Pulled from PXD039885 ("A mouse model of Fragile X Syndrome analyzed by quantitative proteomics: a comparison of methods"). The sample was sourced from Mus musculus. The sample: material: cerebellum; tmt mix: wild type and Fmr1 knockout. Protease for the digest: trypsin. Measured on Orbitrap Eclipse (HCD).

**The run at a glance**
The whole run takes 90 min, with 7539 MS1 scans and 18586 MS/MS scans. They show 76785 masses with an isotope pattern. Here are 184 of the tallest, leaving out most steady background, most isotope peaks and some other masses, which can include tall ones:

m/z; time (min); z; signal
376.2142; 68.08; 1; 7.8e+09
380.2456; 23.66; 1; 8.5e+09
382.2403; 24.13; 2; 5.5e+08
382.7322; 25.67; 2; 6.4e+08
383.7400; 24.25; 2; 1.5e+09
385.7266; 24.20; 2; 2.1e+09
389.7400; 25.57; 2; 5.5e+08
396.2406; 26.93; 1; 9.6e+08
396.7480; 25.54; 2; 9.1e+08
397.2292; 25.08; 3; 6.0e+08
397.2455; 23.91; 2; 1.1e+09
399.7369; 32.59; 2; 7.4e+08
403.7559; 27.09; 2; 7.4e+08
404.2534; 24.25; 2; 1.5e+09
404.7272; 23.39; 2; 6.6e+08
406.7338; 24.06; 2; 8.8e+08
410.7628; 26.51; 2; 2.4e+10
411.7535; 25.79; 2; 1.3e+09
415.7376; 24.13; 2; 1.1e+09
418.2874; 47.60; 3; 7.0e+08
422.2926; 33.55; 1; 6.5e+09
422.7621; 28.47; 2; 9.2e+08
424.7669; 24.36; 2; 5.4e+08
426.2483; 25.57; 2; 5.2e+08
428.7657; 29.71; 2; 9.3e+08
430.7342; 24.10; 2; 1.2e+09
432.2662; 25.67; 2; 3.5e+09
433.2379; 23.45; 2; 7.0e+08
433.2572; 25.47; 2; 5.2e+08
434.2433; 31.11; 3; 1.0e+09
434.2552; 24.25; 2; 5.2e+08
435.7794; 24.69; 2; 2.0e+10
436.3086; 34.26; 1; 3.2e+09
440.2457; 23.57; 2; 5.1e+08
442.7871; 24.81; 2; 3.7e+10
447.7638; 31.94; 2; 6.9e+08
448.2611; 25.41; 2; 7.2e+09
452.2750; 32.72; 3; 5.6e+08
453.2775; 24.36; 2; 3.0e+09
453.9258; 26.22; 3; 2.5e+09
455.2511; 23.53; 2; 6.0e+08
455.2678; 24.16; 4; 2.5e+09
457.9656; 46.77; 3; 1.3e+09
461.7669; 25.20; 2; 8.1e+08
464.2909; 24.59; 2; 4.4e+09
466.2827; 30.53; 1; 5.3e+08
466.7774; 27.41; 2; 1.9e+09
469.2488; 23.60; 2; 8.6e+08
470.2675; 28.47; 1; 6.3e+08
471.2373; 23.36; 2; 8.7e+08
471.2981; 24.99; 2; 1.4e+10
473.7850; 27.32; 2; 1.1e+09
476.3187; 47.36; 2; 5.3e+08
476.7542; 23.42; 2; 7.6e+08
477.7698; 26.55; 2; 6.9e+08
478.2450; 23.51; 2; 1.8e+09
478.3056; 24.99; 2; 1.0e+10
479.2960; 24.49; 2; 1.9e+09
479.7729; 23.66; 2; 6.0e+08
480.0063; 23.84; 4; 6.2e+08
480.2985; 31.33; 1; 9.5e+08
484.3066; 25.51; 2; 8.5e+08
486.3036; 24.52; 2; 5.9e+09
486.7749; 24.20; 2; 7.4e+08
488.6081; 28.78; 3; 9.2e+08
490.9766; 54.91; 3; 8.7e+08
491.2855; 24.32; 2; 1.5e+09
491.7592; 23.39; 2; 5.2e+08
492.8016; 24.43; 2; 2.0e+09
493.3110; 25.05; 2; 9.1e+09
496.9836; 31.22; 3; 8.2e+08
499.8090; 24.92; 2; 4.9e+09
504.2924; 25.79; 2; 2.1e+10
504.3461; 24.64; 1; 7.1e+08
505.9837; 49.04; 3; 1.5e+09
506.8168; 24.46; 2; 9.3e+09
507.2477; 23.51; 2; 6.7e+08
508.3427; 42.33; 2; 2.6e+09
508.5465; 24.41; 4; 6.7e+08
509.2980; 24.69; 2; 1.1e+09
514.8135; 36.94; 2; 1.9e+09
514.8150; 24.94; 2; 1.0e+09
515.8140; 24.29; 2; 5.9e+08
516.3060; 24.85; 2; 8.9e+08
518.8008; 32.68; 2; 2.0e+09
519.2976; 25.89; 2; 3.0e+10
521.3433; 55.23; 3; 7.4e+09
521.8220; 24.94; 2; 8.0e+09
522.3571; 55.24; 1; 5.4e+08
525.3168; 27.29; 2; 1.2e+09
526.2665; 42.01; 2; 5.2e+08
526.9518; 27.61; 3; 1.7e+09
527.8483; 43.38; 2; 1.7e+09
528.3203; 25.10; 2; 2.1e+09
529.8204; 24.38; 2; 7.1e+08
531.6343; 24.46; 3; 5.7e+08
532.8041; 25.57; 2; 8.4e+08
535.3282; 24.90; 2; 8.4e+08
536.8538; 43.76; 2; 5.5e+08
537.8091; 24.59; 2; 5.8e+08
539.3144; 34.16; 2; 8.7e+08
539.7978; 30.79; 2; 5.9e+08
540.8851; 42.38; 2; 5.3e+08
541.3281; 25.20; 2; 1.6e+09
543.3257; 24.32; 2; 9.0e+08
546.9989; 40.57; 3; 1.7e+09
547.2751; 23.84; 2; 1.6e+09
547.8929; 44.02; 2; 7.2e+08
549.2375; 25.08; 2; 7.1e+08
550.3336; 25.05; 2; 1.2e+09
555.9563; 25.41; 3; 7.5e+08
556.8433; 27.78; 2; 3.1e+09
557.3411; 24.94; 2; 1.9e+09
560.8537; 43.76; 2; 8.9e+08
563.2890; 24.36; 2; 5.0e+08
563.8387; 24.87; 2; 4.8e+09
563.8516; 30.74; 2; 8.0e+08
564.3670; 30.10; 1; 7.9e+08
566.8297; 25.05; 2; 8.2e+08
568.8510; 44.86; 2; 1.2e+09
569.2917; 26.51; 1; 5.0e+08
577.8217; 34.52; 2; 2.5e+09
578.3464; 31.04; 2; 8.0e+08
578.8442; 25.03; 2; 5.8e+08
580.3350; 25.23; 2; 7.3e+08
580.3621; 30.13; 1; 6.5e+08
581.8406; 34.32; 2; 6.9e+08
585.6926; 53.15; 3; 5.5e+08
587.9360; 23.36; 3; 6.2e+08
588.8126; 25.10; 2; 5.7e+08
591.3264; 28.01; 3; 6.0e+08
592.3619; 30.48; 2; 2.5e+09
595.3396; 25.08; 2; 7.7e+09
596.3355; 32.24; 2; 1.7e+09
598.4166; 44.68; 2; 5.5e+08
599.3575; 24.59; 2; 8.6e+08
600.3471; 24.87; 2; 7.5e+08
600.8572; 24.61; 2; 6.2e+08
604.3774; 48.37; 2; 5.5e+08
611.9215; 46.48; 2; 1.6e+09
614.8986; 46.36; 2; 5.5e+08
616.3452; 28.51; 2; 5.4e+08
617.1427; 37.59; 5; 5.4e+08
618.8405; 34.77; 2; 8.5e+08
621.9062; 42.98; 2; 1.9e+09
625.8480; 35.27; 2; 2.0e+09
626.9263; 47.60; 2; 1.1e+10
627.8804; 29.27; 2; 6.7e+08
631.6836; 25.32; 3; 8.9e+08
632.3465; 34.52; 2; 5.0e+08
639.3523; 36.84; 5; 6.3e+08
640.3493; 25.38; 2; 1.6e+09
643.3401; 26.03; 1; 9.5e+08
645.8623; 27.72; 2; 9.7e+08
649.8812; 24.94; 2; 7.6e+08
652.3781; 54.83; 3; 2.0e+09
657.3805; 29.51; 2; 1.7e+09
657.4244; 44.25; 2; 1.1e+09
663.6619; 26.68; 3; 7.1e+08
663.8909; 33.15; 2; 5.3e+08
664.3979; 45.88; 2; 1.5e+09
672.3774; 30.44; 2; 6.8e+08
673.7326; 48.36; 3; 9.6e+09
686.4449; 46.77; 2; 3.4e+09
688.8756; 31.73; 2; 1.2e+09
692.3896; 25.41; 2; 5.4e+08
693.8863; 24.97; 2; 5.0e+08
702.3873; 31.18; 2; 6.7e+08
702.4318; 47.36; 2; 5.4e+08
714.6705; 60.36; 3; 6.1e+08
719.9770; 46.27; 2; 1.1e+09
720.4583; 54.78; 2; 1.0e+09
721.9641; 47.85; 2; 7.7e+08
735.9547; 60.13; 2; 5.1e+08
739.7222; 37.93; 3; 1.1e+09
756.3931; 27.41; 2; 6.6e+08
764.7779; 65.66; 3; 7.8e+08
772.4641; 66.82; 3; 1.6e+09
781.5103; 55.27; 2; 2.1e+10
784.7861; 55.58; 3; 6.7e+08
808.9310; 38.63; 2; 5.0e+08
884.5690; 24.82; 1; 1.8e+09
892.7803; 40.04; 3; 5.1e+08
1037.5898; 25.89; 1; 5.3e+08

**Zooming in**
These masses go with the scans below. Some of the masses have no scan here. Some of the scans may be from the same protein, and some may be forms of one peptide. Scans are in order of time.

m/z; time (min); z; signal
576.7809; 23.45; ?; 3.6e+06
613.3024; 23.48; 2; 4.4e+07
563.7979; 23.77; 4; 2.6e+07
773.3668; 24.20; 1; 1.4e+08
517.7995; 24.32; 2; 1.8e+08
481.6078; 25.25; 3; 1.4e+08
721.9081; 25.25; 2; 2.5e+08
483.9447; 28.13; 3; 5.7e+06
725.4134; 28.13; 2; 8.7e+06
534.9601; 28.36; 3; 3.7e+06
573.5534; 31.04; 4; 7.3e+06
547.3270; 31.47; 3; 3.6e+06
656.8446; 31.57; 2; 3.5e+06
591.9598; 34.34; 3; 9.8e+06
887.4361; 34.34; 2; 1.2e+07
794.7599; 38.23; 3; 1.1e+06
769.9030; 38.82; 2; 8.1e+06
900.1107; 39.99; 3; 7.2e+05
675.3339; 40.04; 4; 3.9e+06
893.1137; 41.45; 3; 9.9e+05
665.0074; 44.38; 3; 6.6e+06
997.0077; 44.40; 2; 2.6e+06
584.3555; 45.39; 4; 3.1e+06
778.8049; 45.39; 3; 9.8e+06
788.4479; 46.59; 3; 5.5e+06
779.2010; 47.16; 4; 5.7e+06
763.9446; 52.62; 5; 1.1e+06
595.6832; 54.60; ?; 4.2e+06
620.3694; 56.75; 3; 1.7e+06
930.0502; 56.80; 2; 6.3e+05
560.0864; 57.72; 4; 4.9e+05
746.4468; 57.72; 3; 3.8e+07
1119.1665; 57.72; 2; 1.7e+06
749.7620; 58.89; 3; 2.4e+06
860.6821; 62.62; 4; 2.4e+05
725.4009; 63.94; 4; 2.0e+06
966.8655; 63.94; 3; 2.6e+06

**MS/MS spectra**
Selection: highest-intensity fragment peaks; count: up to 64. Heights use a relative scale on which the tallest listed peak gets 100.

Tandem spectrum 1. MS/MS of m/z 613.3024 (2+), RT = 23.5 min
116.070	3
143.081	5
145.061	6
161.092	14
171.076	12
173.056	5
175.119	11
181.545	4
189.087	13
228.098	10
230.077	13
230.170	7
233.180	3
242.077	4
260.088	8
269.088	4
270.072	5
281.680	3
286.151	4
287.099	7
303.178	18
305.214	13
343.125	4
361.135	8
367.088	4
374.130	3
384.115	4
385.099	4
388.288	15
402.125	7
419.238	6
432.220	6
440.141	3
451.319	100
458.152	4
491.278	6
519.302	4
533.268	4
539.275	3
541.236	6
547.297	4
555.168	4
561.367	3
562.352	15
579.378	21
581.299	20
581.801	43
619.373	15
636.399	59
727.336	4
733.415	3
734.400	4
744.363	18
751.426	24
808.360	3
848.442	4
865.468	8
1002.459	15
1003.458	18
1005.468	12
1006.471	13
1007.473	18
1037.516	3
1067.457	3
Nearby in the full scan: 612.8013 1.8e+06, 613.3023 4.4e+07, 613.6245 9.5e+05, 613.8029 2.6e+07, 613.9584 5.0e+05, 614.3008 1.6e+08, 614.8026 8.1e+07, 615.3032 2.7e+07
Match: TSGDNDGQK(+304.21) (confidence 0.99)
Fragment assignments:
451.319	y(1)
636.399	y(3)
751.426	y(4)
579.378	y(2)
562.352	y(2)-NH3
619.373	y(3)-NH3
161.092	a(2)
305.214	cleaved tag
230.077	int DN
189.087	b(2)
171.076	b(2)-H2O
228.098	b(3)-H2O
260.088	int SGD
361.135	b(4)
865.468	y(5)
287.099	int GDN
402.125	int GDND
145.061	int SG
173.056	int GD
458.152	b(5)-NH3
734.400	y(4)-NH3
848.442	y(5)-NH3
242.077	int SGD-H2O
343.125	b(4)-H2O
733.415	y(4)-H2O
374.130	int SGDN
1037.516	y(7)
561.367	y(2)-H2O

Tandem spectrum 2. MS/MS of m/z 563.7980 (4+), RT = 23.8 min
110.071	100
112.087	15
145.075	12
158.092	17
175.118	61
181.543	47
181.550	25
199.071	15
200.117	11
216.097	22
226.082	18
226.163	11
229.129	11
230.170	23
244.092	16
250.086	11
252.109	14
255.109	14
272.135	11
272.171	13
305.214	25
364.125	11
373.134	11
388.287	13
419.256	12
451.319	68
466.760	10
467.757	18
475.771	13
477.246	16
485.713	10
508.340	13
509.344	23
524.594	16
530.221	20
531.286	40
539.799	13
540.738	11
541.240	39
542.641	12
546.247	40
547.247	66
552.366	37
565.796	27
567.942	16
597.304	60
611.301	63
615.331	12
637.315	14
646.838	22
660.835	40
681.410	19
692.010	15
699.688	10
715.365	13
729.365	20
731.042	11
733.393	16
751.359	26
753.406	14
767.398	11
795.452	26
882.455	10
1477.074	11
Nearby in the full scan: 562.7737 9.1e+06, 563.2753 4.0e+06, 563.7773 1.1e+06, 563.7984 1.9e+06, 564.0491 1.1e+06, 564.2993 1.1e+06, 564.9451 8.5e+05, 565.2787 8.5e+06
Match: (+304.21)-NRTQEQC(+57.02)VHNETK(+304.21) (confidence 0.99)
Fragment assignments:
110.071	imm H
451.319	y(1)
611.301	b(7)^2
531.286	b(6)^2
660.835	b(8)^2
552.366	y(2)
795.452	y(4)
305.214	cleaved tag
729.365	b(9)^2
681.410	y(3)
524.594	b(10)^3
112.087	imm R-NH3
419.256	b(1)
226.163	y(1)^2
466.760	y(5)^2

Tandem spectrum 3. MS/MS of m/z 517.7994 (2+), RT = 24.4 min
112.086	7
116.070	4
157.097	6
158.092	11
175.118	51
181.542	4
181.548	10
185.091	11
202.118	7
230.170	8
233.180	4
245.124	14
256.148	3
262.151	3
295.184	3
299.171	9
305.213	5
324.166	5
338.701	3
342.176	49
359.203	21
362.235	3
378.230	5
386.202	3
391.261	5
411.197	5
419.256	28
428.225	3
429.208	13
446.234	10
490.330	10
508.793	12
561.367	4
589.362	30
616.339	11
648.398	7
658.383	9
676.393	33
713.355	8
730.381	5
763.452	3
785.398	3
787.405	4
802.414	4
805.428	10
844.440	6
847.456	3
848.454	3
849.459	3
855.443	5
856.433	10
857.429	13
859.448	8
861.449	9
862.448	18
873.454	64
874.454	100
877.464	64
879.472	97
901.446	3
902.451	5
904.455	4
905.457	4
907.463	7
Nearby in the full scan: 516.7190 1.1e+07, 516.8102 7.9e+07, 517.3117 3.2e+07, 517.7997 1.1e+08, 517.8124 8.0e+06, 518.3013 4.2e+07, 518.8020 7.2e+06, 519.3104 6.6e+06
Match: (+304.21)-NVASPSR (confidence 0.70)
Fragment assignments:
175.118	y(1)
342.176	y(3)-NH3
676.393	b(4)
589.362	b(3)
419.256	b(1)
359.203	y(3)
245.124	y(2)-NH3
429.208	y(4)-NH3
508.793	precursor-H2O^2
616.339	y(6)
158.092	y(1)-NH3
446.234	y(4)
490.330	a(2)
658.383	b(4)-H2O
648.398	a(4)
112.086	imm R-NH3
391.261	a(1)
305.213	cleaved tag
561.367	a(3)
428.225	y(4)-H2O
262.151	y(2)

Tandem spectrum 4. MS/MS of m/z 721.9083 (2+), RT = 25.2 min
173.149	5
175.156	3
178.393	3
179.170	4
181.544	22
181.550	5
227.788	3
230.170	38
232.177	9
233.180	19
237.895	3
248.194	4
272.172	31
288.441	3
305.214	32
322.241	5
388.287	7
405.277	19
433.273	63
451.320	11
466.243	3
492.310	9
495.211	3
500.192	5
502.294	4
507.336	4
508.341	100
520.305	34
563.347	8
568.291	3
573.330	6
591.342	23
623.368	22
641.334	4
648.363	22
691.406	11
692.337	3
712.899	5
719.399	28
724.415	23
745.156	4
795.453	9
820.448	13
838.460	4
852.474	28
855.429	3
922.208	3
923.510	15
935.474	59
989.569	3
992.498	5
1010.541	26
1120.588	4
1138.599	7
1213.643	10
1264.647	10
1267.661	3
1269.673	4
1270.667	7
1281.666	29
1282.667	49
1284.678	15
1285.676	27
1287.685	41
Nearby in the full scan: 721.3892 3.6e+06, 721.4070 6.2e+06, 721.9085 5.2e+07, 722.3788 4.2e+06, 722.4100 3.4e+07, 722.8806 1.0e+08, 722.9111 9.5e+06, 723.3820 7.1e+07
Match: (+304.21)-QSAGATN(+0.98)GK(+304.21) (confidence 0.99)
Fragment assignments:
508.341	y(2)
433.273	b(1)
935.474	b(7)
520.305	b(2)
305.214	cleaved tag
719.399	b(5)
852.474	y(6)
1010.541	y(8)
591.342	b(3)
724.415	y(4)
648.363	b(4)
623.368	y(3)
405.277	a(1)
923.510	y(7)
820.448	b(6)
691.406	a(5)
451.320	y(1)
795.453	y(5)
492.310	a(2)
563.347	a(3)
573.330	b(3)-H2O
992.498	b(8)
712.899	precursor-H2O^2
502.294	b(2)-H2O

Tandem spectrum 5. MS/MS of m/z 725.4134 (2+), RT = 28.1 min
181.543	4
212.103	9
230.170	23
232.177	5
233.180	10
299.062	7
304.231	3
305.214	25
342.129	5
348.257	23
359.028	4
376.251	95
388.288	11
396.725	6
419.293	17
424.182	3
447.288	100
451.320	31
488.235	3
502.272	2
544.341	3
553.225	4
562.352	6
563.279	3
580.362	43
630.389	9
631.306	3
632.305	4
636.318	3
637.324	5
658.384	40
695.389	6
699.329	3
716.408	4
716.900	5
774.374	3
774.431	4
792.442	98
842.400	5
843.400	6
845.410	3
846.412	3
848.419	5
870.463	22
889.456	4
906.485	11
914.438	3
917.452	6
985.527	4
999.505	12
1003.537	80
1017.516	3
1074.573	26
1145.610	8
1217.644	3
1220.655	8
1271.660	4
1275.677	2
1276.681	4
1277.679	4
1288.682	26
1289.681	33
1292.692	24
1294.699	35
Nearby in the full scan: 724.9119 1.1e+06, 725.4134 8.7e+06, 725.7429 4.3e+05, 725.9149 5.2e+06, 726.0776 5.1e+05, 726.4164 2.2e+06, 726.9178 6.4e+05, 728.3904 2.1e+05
Match: (+304.21)-AAPNPDEK(+304.21) (confidence 0.99)
Fragment assignments:
447.288	b(2)
792.442	y(4)
376.251	b(1)
1003.537	y(6)
580.362	y(2)
658.384	b(4)
451.320	y(1)
1074.573	y(7)
305.214	cleaved tag
348.257	a(1)
870.463	b(6)
419.293	a(2)
999.505	b(7)
906.485	y(5)
212.103	int PN
630.389	a(4)
562.352	y(2)-H2O
695.389	y(3)
396.725	y(4)^2
716.900	precursor-NH3^2
342.129	int PDE
889.456	y(5)-NH3
774.431	y(4)-H2O
716.408	precursor-H2O^2
985.527	y(6)-H2O
553.225	int PNPDE
544.341	b(3)
424.182	int PNPD
502.272	y(6)^2

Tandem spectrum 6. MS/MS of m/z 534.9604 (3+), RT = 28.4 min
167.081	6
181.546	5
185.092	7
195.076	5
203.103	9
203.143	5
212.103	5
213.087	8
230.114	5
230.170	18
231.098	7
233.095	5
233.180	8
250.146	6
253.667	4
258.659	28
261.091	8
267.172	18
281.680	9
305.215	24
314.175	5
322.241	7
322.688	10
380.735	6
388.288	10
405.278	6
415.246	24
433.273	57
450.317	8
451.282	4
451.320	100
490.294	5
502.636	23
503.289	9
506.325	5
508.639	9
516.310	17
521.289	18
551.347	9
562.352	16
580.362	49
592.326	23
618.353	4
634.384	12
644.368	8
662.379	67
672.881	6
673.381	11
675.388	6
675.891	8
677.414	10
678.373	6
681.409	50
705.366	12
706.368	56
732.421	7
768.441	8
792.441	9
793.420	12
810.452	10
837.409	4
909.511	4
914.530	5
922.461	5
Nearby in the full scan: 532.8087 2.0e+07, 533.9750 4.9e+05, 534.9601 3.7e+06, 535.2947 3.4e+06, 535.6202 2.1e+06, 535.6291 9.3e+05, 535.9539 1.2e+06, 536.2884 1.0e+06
Match: (+304.21)-QTQMETEK(+304.21) (confidence 0.99)
Fragment assignments:
451.320	y(1)
662.379	b(3)
433.273	b(1)
681.409	y(3)
580.362	y(2)
305.215	cleaved tag
516.310	b(2)-H2O
562.352	y(2)-H2O
793.420	b(4)
634.384	a(3)
810.452	y(4)
203.103	int ET-CO
281.680	y(2)-H2O^2
792.441	y(4)-H2O
213.087	int ET-H2O
644.368	b(3)-H2O
261.091	int ME
231.098	int ET
405.278	a(1)
230.114	int TQ
212.103	int TQ-H2O
922.461	b(5)
233.095	int ME-CO
506.325	a(2)

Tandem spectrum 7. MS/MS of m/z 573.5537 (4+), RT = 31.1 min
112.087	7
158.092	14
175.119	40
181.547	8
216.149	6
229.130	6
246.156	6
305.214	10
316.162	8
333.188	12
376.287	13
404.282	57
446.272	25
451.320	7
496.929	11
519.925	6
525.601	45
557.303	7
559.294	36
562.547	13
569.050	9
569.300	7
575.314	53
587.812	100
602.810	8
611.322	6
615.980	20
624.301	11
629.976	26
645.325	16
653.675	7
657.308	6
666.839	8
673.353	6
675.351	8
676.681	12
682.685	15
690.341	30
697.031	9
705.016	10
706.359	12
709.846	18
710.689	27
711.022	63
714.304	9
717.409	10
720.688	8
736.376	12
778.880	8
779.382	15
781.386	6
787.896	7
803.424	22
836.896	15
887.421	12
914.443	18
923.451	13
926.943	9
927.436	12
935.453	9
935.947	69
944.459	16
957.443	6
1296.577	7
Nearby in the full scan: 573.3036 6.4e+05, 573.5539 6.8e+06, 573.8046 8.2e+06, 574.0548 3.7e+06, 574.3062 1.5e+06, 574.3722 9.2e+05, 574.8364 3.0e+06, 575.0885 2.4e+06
Match: (+304.21)-VPTDREDSQRIDELSAR (confidence 0.99)
Fragment assignments:
587.812	y(10)^2
935.947	y(16)-NH3^2
404.282	b(1)
575.314	y(5)
525.601	y(13)^3
175.119	y(1)
559.294	b(7)^2
690.341	y(6)
629.976	y(16)^3
446.272	y(4)
803.424	y(7)
615.980	b(13)^3
709.846	y(12)^2
645.325	y(11)^2
944.459	y(16)^2
682.685	b(15)^3
836.896	y(14)-NH3^2
779.382	y(13)-NH3^2
158.092	y(1)-NH3
376.287	a(1)
736.376	b(10)-NH3^2
706.359	b(16)^3
887.421	y(15)-NH3^2
333.188	y(3)
496.929	b(10)^3
717.409	b(4)
305.214	cleaved tag
569.050	precursor-H2O^4
935.453	y(16)-H2O^2
714.304	int PTDRED
666.839	b(9)^2
602.810	b(8)^2
316.162	y(3)-NH3
653.675	b(14)^3
112.087	imm R-NH3
557.303	y(5)-H2O
787.896	y(13)^2
569.300	precursor-NH3^4
229.130	y(2)-NH3
246.156	y(2)

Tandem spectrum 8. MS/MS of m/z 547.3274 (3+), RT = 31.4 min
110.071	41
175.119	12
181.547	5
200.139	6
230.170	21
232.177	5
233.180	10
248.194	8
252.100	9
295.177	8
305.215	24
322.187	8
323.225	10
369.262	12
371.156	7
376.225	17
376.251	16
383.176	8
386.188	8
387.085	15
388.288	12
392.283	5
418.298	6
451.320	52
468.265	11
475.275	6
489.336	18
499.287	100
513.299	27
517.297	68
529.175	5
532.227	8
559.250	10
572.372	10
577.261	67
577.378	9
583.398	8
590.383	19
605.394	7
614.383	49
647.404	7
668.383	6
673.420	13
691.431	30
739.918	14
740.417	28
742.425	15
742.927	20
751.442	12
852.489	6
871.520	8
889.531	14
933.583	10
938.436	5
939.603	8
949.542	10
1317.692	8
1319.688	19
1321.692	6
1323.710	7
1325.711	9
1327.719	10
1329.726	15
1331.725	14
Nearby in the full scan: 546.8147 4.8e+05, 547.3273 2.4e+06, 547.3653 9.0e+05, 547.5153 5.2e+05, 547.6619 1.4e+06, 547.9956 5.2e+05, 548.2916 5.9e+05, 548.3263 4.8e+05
Match: (+304.21)-ALTTPTHYK(+304.21) (confidence 0.99)
Fragment assignments:
451.320	y(1)
614.383	y(2)
110.071	imm H
691.431	b(4)
305.215	cleaved tag
590.383	b(3)
489.336	b(2)
376.225	y(3)^2
376.251	b(1)
889.531	b(6)
673.420	b(4)-H2O
751.442	y(3)
949.542	y(5)
572.372	b(3)-H2O
871.520	b(6)-H2O
852.489	y(4)
475.275	y(5)^2

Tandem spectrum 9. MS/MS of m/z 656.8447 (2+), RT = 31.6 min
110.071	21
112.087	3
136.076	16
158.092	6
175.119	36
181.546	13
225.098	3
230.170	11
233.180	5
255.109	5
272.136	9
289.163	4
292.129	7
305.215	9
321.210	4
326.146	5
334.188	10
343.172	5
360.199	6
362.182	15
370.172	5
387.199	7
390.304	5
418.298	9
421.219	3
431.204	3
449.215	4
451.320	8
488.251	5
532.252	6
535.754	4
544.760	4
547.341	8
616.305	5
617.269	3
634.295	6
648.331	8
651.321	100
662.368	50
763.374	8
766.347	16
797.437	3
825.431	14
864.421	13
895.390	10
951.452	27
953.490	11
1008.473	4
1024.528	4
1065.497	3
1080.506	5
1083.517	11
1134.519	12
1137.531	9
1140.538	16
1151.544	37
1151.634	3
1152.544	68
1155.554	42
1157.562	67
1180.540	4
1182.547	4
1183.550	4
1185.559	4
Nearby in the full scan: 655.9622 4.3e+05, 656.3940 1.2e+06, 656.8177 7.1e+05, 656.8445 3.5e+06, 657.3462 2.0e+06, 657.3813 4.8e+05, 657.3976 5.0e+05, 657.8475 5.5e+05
Match: (+304.21)-LEDYQANR (confidence 0.99)
Fragment assignments:
651.321	y(5)
662.368	b(3)
175.119	y(1)
766.347	y(6)
136.076	imm Y
825.431	b(4)
953.490	b(5)
895.390	y(7)
272.136	y(2)-NH3
305.215	cleaved tag
418.298	b(1)
547.341	b(2)
648.331	precursor-NH3^2
158.092	y(1)-NH3
634.295	y(5)-NH3
360.199	y(3)
343.172	y(3)-NH3
390.304	a(1)
289.163	y(2)
1024.528	b(6)
112.087	imm R-NH3
797.437	a(4)

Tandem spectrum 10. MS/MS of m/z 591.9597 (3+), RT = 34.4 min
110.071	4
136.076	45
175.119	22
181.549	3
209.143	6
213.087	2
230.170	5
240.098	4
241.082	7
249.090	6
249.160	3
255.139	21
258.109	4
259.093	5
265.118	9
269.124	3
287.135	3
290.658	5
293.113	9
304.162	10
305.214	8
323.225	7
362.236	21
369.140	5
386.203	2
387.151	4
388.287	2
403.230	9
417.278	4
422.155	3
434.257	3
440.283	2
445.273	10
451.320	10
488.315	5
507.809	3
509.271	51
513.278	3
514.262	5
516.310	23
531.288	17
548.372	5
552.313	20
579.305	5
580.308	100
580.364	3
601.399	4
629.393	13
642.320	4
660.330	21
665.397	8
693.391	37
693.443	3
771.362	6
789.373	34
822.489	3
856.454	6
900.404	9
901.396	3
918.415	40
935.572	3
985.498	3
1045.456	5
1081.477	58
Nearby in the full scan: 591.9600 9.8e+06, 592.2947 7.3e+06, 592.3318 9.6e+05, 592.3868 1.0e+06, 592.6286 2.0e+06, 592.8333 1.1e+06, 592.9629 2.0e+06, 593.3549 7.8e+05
Match: (+304.21)-GM(+15.99)ALYEEEQVER (confidence 0.99)
Fragment assignments:
580.308	b(3)
1081.477	y(8)
509.271	b(2)
136.076	imm Y
918.415	y(7)
693.391	b(4)
789.373	y(6)
516.310	b(3)-CH4SO
175.119	y(1)
362.236	b(1)
660.330	y(5)
552.313	a(3)
531.288	y(4)
629.393	b(4)-CH4SO
304.162	y(2)
445.273	b(2)-CH4SO
900.404	y(7)-H2O
265.118	int YE-CO
403.230	y(3)
293.113	int YE
665.397	a(4)
305.214	cleaved tag
241.082	int EE-H2O
771.362	y(6)-H2O
856.454	b(5)
369.140	int EEQ-H2O
259.093	int EE
514.262	y(4)-NH3
642.320	y(5)-H2O
258.109	int EQ
387.151	int EEQ
240.098	int EQ-H2O
287.135	y(2)-NH3
422.155	int YEE
901.396	y(7)-NH3
985.498	b(6)
513.278	y(4)-H2O
386.203	y(3)-NH3

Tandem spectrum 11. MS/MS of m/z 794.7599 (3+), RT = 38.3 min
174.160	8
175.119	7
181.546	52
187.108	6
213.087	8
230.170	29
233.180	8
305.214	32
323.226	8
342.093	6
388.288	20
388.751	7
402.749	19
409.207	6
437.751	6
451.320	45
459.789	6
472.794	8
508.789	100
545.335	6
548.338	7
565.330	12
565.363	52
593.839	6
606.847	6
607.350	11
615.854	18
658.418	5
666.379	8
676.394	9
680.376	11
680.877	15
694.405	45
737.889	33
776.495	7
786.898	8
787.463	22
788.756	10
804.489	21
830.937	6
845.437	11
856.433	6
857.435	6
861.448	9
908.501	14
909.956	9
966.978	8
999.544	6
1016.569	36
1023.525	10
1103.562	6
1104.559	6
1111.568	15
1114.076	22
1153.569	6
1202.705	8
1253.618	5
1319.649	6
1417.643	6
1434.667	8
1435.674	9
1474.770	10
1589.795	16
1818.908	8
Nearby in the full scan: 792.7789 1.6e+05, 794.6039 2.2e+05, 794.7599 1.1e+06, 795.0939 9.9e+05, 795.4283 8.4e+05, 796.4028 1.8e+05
Match: (+304.21)-RTLEPDLTEDDVENK(+304.21) (confidence 0.99)
Fragment assignments:
508.789	b(6)^2
565.363	y(2)
451.320	y(1)
694.405	y(3)
1016.569	b(6)
737.889	b(10)^2
305.214	cleaved tag
787.463	b(4)-NH3
804.489	b(4)
402.749	b(4)^2
615.854	b(8)^2
1589.795	b(11)
680.877	b(9)^2 13C
908.501	y(5)
565.330	b(7)^2
680.376	b(9)^2
1474.770	b(10)
1023.525	y(6)
788.756	precursor-H2O^3
676.394	y(3)-H2O
213.087	int PD
548.338	y(2)-NH3
776.495	a(4)
999.544	b(6)-NH3
545.335	b(2)-NH3
606.847	b(8)-H2O^2
658.418	b(3)-NH3
1253.618	y(8)

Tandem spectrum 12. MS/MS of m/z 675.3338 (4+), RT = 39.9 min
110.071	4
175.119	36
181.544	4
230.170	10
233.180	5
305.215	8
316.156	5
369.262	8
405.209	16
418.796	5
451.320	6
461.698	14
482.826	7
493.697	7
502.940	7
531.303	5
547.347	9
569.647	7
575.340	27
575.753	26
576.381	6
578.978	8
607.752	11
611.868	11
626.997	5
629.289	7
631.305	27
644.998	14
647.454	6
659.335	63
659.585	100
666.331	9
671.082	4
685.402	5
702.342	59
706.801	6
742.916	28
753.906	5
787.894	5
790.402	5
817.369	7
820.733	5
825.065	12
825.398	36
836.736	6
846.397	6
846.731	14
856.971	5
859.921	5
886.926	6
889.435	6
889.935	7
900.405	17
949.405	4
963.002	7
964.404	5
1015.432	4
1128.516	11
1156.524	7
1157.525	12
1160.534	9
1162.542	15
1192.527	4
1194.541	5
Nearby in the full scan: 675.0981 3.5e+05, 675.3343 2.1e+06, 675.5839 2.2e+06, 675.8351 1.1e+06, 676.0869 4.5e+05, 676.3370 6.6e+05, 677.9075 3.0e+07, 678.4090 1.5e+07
Match: (+304.21)-K(+304.21)VQEEFDIDM(+15.99)DAPETER and a sodium ion in place of a proton (+21.982 Da), position not fixed by the fragments (confidence 0.90)
Fragment assignments:
659.585	precursor-CH4SO^4 13C
659.335	precursor-CH4SO^4
702.342	y(6)
175.119	y(1)
742.916	b(7)^2
631.305	y(5)
575.753	y(10)-CH4SO^2
900.405	y(8)-CH4SO
405.209	y(3)
607.752	y(10)^2
611.868	b(5)^2
547.347	b(4)^2
305.215	cleaved tag
369.262	b(1)^2
817.369	y(7)
482.826	b(3)^2
418.796	b(2)^2
316.156	y(5)^2
964.404	y(8)
685.402	b(6)^2
671.082	precursor-NH3^4

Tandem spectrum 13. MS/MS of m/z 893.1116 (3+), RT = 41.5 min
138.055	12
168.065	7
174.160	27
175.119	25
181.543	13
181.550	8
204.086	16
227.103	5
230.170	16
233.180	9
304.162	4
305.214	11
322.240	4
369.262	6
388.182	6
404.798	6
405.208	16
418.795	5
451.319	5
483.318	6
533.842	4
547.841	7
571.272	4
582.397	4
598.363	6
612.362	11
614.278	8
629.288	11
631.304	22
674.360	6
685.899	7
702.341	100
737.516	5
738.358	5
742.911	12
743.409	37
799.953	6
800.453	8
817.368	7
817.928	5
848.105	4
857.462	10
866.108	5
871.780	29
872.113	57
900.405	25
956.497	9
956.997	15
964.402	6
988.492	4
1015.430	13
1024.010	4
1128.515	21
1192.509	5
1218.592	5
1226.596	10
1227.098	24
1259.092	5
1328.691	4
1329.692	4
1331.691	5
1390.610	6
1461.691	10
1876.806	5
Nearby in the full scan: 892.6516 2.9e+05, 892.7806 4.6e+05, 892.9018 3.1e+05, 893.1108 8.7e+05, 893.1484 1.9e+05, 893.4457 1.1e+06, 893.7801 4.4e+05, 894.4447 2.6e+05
Against scan 12, the neutral mass is about 20.99 Da lighter. Recurring here: that scan's b(1)^2, b(2)^2, y(1), y(3), y(5), y(6), y(7) and y(8).
Match: (+304.21)-K(+304.21)VQ(+0.98)EEFDIDM(+15.99)DAPETER (confidence 0.99)
Fragment assignments:
702.341	y(6)
872.113	precursor-CH4SO^3 13C
743.409	b(7)^2
871.780	precursor-CH4SO^3
900.405	y(8)-CH4SO
175.119	y(1)
631.304	y(5)
1128.515	y(10)-CH4SO
405.208	y(3)
1015.430	y(9)-CH4SO
612.362	b(5)^2
305.214	cleaved tag
857.462	b(9)^2
614.278	y(5)-NH3
800.453	b(8)^2 13C
547.841	b(4)^2
685.899	b(6)^2
817.368	y(7)
388.182	y(3)-NH3
964.402	y(8)
483.318	b(3)^2
369.262	b(1)^2
1390.610	y(12)-CH4SO
799.953	b(8)^2
1876.806	y(16)-CH4SO
418.795	b(2)^2
1192.509	y(10)
737.516	b(1)
304.162	y(2)
988.492	b(11)^2
1024.010	b(12)^2

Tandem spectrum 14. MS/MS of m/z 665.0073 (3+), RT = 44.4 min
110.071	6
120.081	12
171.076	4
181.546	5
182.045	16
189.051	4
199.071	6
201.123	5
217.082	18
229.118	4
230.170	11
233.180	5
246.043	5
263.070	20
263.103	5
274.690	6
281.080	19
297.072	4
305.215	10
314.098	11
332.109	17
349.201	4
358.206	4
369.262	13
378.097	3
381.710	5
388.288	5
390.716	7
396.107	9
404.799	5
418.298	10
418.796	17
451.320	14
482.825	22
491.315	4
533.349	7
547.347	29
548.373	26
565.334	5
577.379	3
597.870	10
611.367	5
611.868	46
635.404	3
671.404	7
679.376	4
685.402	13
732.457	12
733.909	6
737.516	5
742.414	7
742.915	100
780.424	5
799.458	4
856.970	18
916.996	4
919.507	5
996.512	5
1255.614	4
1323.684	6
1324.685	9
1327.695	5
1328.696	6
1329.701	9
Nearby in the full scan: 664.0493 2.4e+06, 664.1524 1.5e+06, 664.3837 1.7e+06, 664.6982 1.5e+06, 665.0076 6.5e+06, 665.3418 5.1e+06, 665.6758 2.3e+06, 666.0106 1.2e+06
Against scan 13, the neutral mass is about 684.31 Da lighter. Shared peaks include that scan's b(1), b(1)^2 and b(2)^2.
Match: (+304.21)-K(+304.21)VQEEFDIDM(+15.99)D (confidence 0.99)
Fragment assignments:
742.915	b(7)^2
611.868	b(5)^2
547.347	b(4)^2
482.825	b(3)^2
263.070	y(2)-H2O
281.080	y(2)
856.970	b(9)^2
217.082	y(2)-CH4SO
332.109	y(3)-CH4SO
418.796	b(2)^2
685.402	b(6)^2
369.262	b(1)^2
120.081	imm F
305.215	cleaved tag
396.107	y(3)
733.909	b(7)-H2O^2
737.516	b(1)
201.123	int DI-CO
263.103	int FD
799.458	b(8)^2
229.118	int DI
378.097	y(3)-H2O

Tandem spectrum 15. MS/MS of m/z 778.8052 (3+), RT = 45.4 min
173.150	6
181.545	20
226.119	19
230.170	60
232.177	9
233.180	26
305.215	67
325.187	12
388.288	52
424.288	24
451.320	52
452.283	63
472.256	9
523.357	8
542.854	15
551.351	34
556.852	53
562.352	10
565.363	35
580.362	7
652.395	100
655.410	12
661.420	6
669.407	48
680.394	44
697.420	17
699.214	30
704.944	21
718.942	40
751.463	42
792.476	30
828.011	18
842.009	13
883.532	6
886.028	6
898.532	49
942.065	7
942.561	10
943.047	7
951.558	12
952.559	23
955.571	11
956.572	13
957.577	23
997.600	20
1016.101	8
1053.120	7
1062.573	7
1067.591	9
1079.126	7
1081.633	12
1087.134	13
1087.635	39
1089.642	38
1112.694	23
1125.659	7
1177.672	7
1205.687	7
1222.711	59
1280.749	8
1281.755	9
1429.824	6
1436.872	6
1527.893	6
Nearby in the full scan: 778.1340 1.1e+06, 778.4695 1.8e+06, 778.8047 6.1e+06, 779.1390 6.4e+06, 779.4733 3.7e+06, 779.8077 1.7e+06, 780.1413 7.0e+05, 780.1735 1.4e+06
Match: (+304.21)-FVEK(+304.21)PQVFVSNK(+304.21) (confidence 0.99)
Fragment assignments:
652.395	y(3)
305.215	cleaved tag
452.283	b(1)
1222.711	y(8)
556.852	b(4)^2
451.320	y(1)
898.532	y(5)
669.407	b(6)^2
680.394	b(3)
751.463	y(4)
718.942	b(7)^2
565.363	y(2)
551.351	b(2)
792.476	b(8)^2
424.288	a(1)
1112.694	b(4)
997.600	y(6)
226.119	int PQ
828.011	y(9)^2
842.009	b(9)^2
325.187	int PQV
562.352	int EK(+304.21)
942.561	y(11)^2 13C
472.256	int PQVF
523.357	a(2)
1125.659	y(7)
1205.687	y(8)-NH3
942.065	y(11)^2
883.532	y(10)-H2O^2
1436.872	b(7)
661.420	int VEK(+304.21)

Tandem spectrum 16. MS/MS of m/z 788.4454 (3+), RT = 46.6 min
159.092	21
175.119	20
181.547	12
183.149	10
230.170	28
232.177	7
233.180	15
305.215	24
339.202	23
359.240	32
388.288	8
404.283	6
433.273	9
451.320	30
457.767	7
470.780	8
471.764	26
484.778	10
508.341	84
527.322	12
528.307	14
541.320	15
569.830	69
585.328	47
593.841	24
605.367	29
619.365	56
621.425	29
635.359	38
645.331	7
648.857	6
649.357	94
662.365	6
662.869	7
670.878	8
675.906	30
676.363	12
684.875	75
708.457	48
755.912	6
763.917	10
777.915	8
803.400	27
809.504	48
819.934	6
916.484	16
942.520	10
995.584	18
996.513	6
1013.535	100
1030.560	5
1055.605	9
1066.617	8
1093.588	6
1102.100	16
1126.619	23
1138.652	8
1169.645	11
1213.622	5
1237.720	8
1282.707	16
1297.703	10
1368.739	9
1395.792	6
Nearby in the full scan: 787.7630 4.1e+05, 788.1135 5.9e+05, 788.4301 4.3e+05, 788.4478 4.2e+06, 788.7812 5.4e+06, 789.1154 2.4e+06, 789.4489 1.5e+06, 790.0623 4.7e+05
Match: no reliable match

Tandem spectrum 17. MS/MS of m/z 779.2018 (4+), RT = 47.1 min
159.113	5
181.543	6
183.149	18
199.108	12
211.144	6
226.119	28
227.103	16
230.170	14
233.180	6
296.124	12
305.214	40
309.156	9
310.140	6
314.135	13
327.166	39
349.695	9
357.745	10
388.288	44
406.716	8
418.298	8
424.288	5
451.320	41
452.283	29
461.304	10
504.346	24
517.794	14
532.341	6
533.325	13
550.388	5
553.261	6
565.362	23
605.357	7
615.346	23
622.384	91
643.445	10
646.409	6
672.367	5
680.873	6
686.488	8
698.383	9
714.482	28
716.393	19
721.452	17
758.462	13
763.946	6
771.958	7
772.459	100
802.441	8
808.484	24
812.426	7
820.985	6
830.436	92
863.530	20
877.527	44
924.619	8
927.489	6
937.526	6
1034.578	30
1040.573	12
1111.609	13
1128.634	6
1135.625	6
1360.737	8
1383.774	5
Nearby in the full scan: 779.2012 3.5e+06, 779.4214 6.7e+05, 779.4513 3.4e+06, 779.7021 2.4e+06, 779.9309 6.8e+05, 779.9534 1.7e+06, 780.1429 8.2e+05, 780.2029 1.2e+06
Match: (+304.21)-FYTNPIAK(+304.21)PIPQTPESVGNK(+304.21) (confidence 0.99)
Fragment assignments:
772.459	b(8)^2
830.436	b(4)
622.384	y(3)
877.527	b(10)^2
451.320	y(1)
305.214	cleaved tag
327.166	int PQT
1034.578	y(7)
452.283	b(1)
226.119	int PQ
714.482	int PIAK(+304.21)
504.346	int AK(+304.21)
808.484	y(5)
565.362	y(2)
615.346	b(2)
716.393	b(3)
183.149	int PI-CO
721.452	y(4)
227.103	int PE
517.794	y(7)^2
314.135	int PES
1111.609	b(7)
1040.573	b(6)
199.108	int TP
296.124	int PES-H2O
643.445	int K(+304.21)PI
698.383	b(3)-H2O
309.156	int PQT-H2O
1360.737	y(10)
802.441	a(4)
924.619	int PIAK(+304.21)PI
812.426	b(4)-H2O
605.357	y(3)-NH3
211.144	int PI
553.261	int PQTPE
763.946	b(8)-NH3^2
820.985	b(9)^2
937.526	y(6)
1135.625	y(8)
927.489	b(5)
680.873	y(10)^2
424.288	a(1)

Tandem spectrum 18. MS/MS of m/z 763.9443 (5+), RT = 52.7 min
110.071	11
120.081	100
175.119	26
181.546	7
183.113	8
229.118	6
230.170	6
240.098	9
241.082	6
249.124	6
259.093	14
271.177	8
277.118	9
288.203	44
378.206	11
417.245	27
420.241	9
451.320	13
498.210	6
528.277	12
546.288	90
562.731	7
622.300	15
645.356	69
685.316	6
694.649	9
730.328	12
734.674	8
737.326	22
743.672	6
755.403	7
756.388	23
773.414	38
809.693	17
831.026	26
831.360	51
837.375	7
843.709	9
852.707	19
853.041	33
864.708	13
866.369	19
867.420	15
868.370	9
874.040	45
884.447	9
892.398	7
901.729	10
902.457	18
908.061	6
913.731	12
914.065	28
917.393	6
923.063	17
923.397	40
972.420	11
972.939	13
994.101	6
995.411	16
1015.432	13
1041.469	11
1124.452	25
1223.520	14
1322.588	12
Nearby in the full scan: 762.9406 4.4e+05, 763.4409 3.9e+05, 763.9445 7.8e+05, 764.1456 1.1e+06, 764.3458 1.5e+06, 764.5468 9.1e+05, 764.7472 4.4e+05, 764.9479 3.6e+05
Match: (+304.21)-DSDDEEEVVHVDRDHFM(+15.99)DEFFEQVEEIR (confidence 0.99)
Fragment assignments:
120.081	imm F
546.288	y(4)
645.356	y(5)
831.360	b(18)^3 13C
874.040	b(19)^3
288.203	y(2)
923.397	b(20)^3 13C
773.414	y(6)
417.245	y(3)
831.026	b(18)^3
175.119	y(1)
1124.452	b(7)
756.388	y(6)-NH3
737.326	b(4)
866.369	b(5)
902.457	y(7)
923.063	b(20)^3
995.411	b(6)
622.300	b(3)
1223.520	b(8)
259.093	int EE
972.939	b(14)^2
1322.588	b(9)
730.328	b(10)^2
528.277	y(4)-H2O
1041.469	b(15)^2
378.206	y(6)-H2O^2
110.071	imm H
277.118	int EF
420.241	b(1)
884.447	y(7)-H2O
694.649	b(15)^3
271.177	y(2)-NH3
837.375	b(12)^2
755.403	y(6)-H2O
241.082	int EE-H2O
743.672	b(16)^3
249.124	int EF-CO
229.118	int EV

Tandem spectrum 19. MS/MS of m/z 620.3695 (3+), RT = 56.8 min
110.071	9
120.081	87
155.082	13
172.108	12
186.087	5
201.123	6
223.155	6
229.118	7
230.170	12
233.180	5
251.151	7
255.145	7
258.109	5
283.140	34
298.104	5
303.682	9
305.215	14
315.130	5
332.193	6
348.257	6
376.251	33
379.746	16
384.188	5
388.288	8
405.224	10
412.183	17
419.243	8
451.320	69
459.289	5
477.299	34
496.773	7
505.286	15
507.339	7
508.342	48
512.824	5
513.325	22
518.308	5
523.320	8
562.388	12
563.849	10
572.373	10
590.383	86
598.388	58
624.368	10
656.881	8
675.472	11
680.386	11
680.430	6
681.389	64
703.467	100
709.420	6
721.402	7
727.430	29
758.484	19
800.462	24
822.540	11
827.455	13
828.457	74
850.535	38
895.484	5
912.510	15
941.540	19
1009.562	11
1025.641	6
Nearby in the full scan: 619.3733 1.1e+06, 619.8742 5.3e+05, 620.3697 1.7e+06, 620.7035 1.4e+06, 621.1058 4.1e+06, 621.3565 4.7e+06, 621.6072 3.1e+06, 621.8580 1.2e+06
Match: (+304.21)-ATLLFPGQEFK(+304.21) (confidence 0.99)
Fragment assignments:
703.467	b(4)
120.081	imm F
590.383	b(3)
451.320	y(1)
598.388	y(2)
850.535	b(5)
283.140	int PGQ
477.299	b(2)
376.251	b(1)
727.430	y(3)
412.183	int PGQE
505.286	y(6)^2
912.510	y(5)
305.215	cleaved tag
155.082	int PG
562.388	a(3)
675.472	a(4)
822.540	a(5)
1009.562	y(6)
572.373	b(3)-H2O
419.243	y(4)-H2O^2
496.773	y(6)-NH3^2
709.420	y(3)-H2O
348.257	a(1)
258.109	int QE
895.484	y(5)-NH3
186.087	int GQ
459.289	b(2)-H2O
315.130	int GQE

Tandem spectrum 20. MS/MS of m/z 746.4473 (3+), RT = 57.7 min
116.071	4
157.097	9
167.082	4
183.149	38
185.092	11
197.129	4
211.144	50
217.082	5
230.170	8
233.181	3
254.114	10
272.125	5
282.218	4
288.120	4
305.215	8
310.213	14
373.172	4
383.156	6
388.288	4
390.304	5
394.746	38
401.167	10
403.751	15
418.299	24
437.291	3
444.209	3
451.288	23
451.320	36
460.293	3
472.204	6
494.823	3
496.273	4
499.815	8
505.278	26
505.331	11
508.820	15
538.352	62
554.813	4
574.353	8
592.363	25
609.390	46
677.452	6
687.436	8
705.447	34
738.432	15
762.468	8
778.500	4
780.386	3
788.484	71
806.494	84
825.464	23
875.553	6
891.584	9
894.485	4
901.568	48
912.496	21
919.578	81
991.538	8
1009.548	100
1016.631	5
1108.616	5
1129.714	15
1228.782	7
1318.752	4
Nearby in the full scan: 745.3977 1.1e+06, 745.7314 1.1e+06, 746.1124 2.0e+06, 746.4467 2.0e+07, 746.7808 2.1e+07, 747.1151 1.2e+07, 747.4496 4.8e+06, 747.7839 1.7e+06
Match: (+304.21)-ISSLTLPIVPSSEASK(+304.21) (confidence 0.99)
Fragment assignments:
1009.548	y(7)
806.494	b(5)
919.578	b(6)
788.484	b(5)-H2O
538.352	y(2)
211.144	int LP
901.568	b(6)-H2O
609.390	y(3)
183.149	int LP-CO
451.320	y(1)
705.447	b(4)
505.278	y(7)^2
592.363	b(3)
418.299	b(1)
825.464	y(5)
912.496	y(6)
738.432	y(4)
1129.714	b(8)
310.213	int PIV
185.092	int PS
505.331	b(2)
254.114	int PSS-H2O
401.167	int PSSE
157.097	int PS-CO
891.584	a(6)
305.215	cleaved tag
991.538	y(7)-H2O
687.436	b(4)-H2O
574.353	b(3)-H2O
1228.782	b(9)
677.452	a(4)
472.204	int PSSEA
390.304	a(1)
1108.616	y(8)
1016.631	b(7)
272.125	int PSS
217.082	int SE
167.082	int PS-H2O
894.485	y(6)-H2O
1318.752	y(10)
197.129	int VP
778.500	a(5)
288.120	int SEA
496.273	y(7)-H2O^2
554.813	y(8)^2

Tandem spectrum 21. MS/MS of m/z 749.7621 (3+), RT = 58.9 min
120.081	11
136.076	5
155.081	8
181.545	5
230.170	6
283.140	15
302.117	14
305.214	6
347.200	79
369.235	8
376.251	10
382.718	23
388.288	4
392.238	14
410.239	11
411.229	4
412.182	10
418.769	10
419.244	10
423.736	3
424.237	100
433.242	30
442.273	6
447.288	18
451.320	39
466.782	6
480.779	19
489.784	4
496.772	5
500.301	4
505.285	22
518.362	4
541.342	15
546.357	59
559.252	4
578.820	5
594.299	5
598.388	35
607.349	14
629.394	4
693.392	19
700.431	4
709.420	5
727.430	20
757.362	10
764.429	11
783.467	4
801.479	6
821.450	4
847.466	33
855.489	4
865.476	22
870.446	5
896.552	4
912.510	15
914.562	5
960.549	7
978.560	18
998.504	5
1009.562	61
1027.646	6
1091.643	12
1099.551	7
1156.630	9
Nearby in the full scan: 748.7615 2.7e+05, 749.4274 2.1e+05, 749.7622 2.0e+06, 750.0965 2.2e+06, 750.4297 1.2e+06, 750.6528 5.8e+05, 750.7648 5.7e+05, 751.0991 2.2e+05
Compared with scan 19, the neutral mass is about 388.18 Da heavier. Recurring here: scan 19's b(1), y(1), y(2), y(3), y(5), y(6) and y(6)^2. Moved by the same mass: that scan's b(2) to 865.476 (b(6) here), b(3) to 978.560 (b(7) here), b(4) to 1091.643 (b(8) here).
Match: (+304.21)-AAVM(+15.99)ATLLFPGQEFK(+304.21) (confidence 0.99)
Fragment assignments:
1009.562	y(6)
546.357	b(3)
451.320	y(1)
598.388	y(2)
847.466	b(6)-H2O
865.476	b(6)
505.285	y(6)^2
727.430	y(3)
693.392	b(4)
447.288	b(2)
978.560	b(7)
283.140	int PGQ
912.510	y(5)
1091.643	b(8)
764.429	b(5)
120.081	imm F
419.244	y(4)-H2O^2
376.251	b(1)
412.182	int PGQE
1156.630	y(7)
155.081	int PG
960.549	b(7)-H2O
305.214	cleaved tag
801.479	b(6)-CH4SO
1027.646	b(8)-CH4SO
914.562	b(7)-CH4SO
578.820	y(7)^2
496.772	y(6)-NH3^2
709.420	y(3)-H2O
629.394	b(4)-CH4SO
518.362	a(3)
855.489	y(4)
700.431	b(5)-CH4SO
559.252	int PGQEF

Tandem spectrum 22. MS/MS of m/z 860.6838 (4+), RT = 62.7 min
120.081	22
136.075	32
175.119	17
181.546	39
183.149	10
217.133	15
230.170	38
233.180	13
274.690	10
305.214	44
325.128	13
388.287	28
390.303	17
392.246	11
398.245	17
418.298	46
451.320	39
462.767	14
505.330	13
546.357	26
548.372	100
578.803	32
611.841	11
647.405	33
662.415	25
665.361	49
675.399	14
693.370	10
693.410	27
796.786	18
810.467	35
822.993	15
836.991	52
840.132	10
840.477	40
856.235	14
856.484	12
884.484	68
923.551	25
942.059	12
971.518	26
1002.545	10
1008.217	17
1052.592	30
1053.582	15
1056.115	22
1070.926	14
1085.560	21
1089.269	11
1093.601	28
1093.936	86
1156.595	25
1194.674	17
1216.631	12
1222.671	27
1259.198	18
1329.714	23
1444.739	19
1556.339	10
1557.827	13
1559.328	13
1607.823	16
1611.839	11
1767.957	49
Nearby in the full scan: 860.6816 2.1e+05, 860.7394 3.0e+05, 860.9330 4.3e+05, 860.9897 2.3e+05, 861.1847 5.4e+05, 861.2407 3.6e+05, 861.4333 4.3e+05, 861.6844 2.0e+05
Match: (+304.21)-SLSTFMNAM(+15.99)TASDYTIYPFSTQNPK(+304.21) (confidence 0.99)
Fragment assignments:
548.372	y(2)
305.214	cleaved tag
840.477	b(5)
451.320	y(1)
136.075	imm Y
1222.671	y(8)
693.410	b(4)
971.518	b(6)
662.415	y(3)
1156.595	b(8)
120.081	imm F
1085.560	b(7)
675.399	b(4)-H2O
505.330	b(2)
611.841	y(8)^2
392.246	b(1)
274.690	y(2)^2
693.370	y(9)^2

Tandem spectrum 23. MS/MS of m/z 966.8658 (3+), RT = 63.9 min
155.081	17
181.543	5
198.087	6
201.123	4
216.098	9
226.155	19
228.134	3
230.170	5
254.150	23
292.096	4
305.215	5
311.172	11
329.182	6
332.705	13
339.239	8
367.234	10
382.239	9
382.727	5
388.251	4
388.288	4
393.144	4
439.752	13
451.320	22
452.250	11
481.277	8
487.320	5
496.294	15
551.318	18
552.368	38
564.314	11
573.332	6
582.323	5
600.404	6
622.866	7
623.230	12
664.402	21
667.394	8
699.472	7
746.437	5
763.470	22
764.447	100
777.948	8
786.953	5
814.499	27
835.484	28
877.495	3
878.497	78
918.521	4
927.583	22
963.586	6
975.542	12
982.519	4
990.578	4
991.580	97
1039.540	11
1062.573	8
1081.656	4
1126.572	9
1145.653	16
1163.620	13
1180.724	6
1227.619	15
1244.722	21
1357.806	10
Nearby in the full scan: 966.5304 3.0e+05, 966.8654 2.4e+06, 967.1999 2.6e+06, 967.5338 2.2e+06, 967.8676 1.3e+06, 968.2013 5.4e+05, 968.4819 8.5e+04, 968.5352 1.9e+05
Match: (+304.21)-M(+15.99)VLVDLPGVINTVTSGM(+15.99)APDTK(+304.21) (confidence 0.99)
Fragment assignments:
764.447	y(4)
991.580	b(6)
878.497	b(5)
552.368	y(2)
835.484	y(5)
814.499	b(5)-CH4SO
254.150	int PGV
451.320	y(1)
763.470	b(4)
927.583	b(6)-CH4SO
1244.722	b(9)
664.402	b(3)
551.318	b(2)
155.081	int PG
1145.653	b(8)
1227.619	y(9)
1163.620	y(9)-CH4SO
975.542	y(7)-CH4SO
1039.540	y(7)
311.172	int INT-H2O
452.250	b(1)
367.234	int LPGV
1357.806	b(10)
1126.572	y(8)
216.098	int NT
1062.573	y(8)-CH4SO
667.394	y(3)
481.277	int PGVIN
699.472	b(4)-CH4SO
600.404	b(3)-CH4SO
198.087	int NT-H2O
963.586	a(6)
1180.724	b(9)-CH4SO
329.182	int INT
382.727	y(4)^2
746.437	y(4)-H2O
305.215	cleaved tag
487.320	b(2)-CH4SO
582.323	int PGVINT
1081.656	b(8)-CH4SO
982.519	y(6)
918.521	y(6)-CH4SO
292.096	int SGM(+15.99)
201.123	int TV
393.144	int TSGM(+15.99)
228.134	int IN

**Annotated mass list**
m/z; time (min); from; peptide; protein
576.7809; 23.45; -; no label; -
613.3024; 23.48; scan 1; TSGDNDGQK(+304.21); Pcp4
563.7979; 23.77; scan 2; (+304.21)-NRTQEQC(+57.02)VHNETK(+304.21); Opa1
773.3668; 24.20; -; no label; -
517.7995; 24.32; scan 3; (+304.21)-NVASPSR (uncertain); Opa1, if the peptide is right
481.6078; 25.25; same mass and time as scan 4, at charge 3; (+304.21)-QSAGATN(+0.98)GK(+304.21); Pcp4
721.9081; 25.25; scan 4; (+304.21)-QSAGATN(+0.98)GK(+304.21); Pcp4
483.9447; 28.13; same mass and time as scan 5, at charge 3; (+304.21)-AAPNPDEK(+304.21); Stx1b
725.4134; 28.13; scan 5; (+304.21)-AAPNPDEK(+304.21); Stx1b
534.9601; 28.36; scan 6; (+304.21)-QTQMETEK(+304.21); Pitrm1
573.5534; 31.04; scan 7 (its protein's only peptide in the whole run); (+304.21)-VPTDREDSQRIDELSAR; Sema4d (rests on one peptide)
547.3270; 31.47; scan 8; (+304.21)-ALTTPTHYK(+304.21); Nup98
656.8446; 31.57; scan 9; (+304.21)-LEDYQANR; Nup98
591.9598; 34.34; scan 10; (+304.21)-GM(+15.99)ALYEEEQVER; Rph3a
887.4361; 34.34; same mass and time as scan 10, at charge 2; (+304.21)-GM(+15.99)ALYEEEQVER; Rph3a
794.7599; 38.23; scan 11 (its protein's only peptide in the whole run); (+304.21)-RTLEPDLTEDDVENK(+304.21); Gatad2a (rests on one peptide)
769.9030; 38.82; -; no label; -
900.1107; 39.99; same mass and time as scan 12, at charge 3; (+304.21)-K(+304.21)VQEEFDIDM(+15.99)DAPETER plus a sodium ion in place of a proton (+21.982 Da), site not determined; Pcp4
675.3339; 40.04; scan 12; (+304.21)-K(+304.21)VQEEFDIDM(+15.99)DAPETER with a sodium ion in place of a proton (+21.982 Da) (unlocalised); Pcp4
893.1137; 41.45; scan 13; (+304.21)-K(+304.21)VQ(+0.98)EEFDIDM(+15.99)DAPETER; Pcp4
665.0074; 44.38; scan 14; (+304.21)-K(+304.21)VQEEFDIDM(+15.99)D; Pcp4
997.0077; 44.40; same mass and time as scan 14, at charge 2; (+304.21)-K(+304.21)VQEEFDIDM(+15.99)D; Pcp4
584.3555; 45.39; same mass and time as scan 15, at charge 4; (+304.21)-FVEK(+304.21)PQVFVSNK(+304.21); Gmppb
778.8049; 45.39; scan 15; (+304.21)-FVEK(+304.21)PQVFVSNK(+304.21); Gmppb
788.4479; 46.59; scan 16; no label; -
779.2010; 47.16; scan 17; (+304.21)-FYTNPIAK(+304.21)PIPQTPESVGNK(+304.21); Nup98
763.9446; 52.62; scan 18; (+304.21)-DSDDEEEVVHVDRDHFM(+15.99)DEFFEQVEEIR; Stx1b
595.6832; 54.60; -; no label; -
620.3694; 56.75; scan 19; (+304.21)-ATLLFPGQEFK(+304.21); Apip
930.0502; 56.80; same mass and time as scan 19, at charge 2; (+304.21)-ATLLFPGQEFK(+304.21); Apip
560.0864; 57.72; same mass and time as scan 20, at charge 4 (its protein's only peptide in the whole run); (+304.21)-ISSLTLPIVPSSEASK(+304.21); Gabra6 (rests on one peptide)
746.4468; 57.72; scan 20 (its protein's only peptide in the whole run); (+304.21)-ISSLTLPIVPSSEASK(+304.21); Gabra6 (rests on one peptide)
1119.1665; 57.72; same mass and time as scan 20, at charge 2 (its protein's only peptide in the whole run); (+304.21)-ISSLTLPIVPSSEASK(+304.21); Gabra6 (rests on one peptide)
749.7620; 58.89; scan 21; (+304.21)-AAVM(+15.99)ATLLFPGQEFK(+304.21); Apip
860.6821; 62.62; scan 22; (+304.21)-SLSTFMNAM(+15.99)TASDYTIYPFSTQNPK(+304.21); Pitrm1
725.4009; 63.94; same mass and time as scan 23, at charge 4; (+304.21)-M(+15.99)VLVDLPGVINTVTSGM(+15.99)APDTK(+304.21); Opa1
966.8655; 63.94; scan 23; (+304.21)-M(+15.99)VLVDLPGVINTVTSGM(+15.99)APDTK(+304.21); Opa1

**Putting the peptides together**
- Scans 1, 4, 12, 13 and 14: 4 peptides of Calmodulin regulator protein PCP4 (Pcp4, P63054). These scans cover residues 5-13 and 16-41 of its 62 residues.
- Scans 2 and 23: 2 peptides of Dynamin-like GTPase OPA1, mitochondrial (Opa1, P58281). These scans cover residues 394-415 and 780-792 of its 960 residues. Scan 3 may belong here too.
- Scans 5 and 18: 2 peptides of Syntaxin-1B (Stx1b, P61264). These scans cover residues 13-40 and 62-69 of its 288 residues.
- Scans 6 and 22: 2 peptides of Presequence protease, mitochondrial (Pitrm1, Q8K411). These scans cover residues 130-154 and 514-521 of its 1036 residues.
- Scans 8, 9 and 17: 3 peptides of Nuclear pore complex protein Nup98-Nup96 (Nup98, Q6PFD9). These scans cover residues 205-212, 543-551 and 658-677 of its 1816 residues.
- Scans 19 and 21: 2 peptides of Methylthioribulose-1-phosphate dehydratase (Apip, Q9WVQ5). These scans cover residues 119-133 of its 241 residues.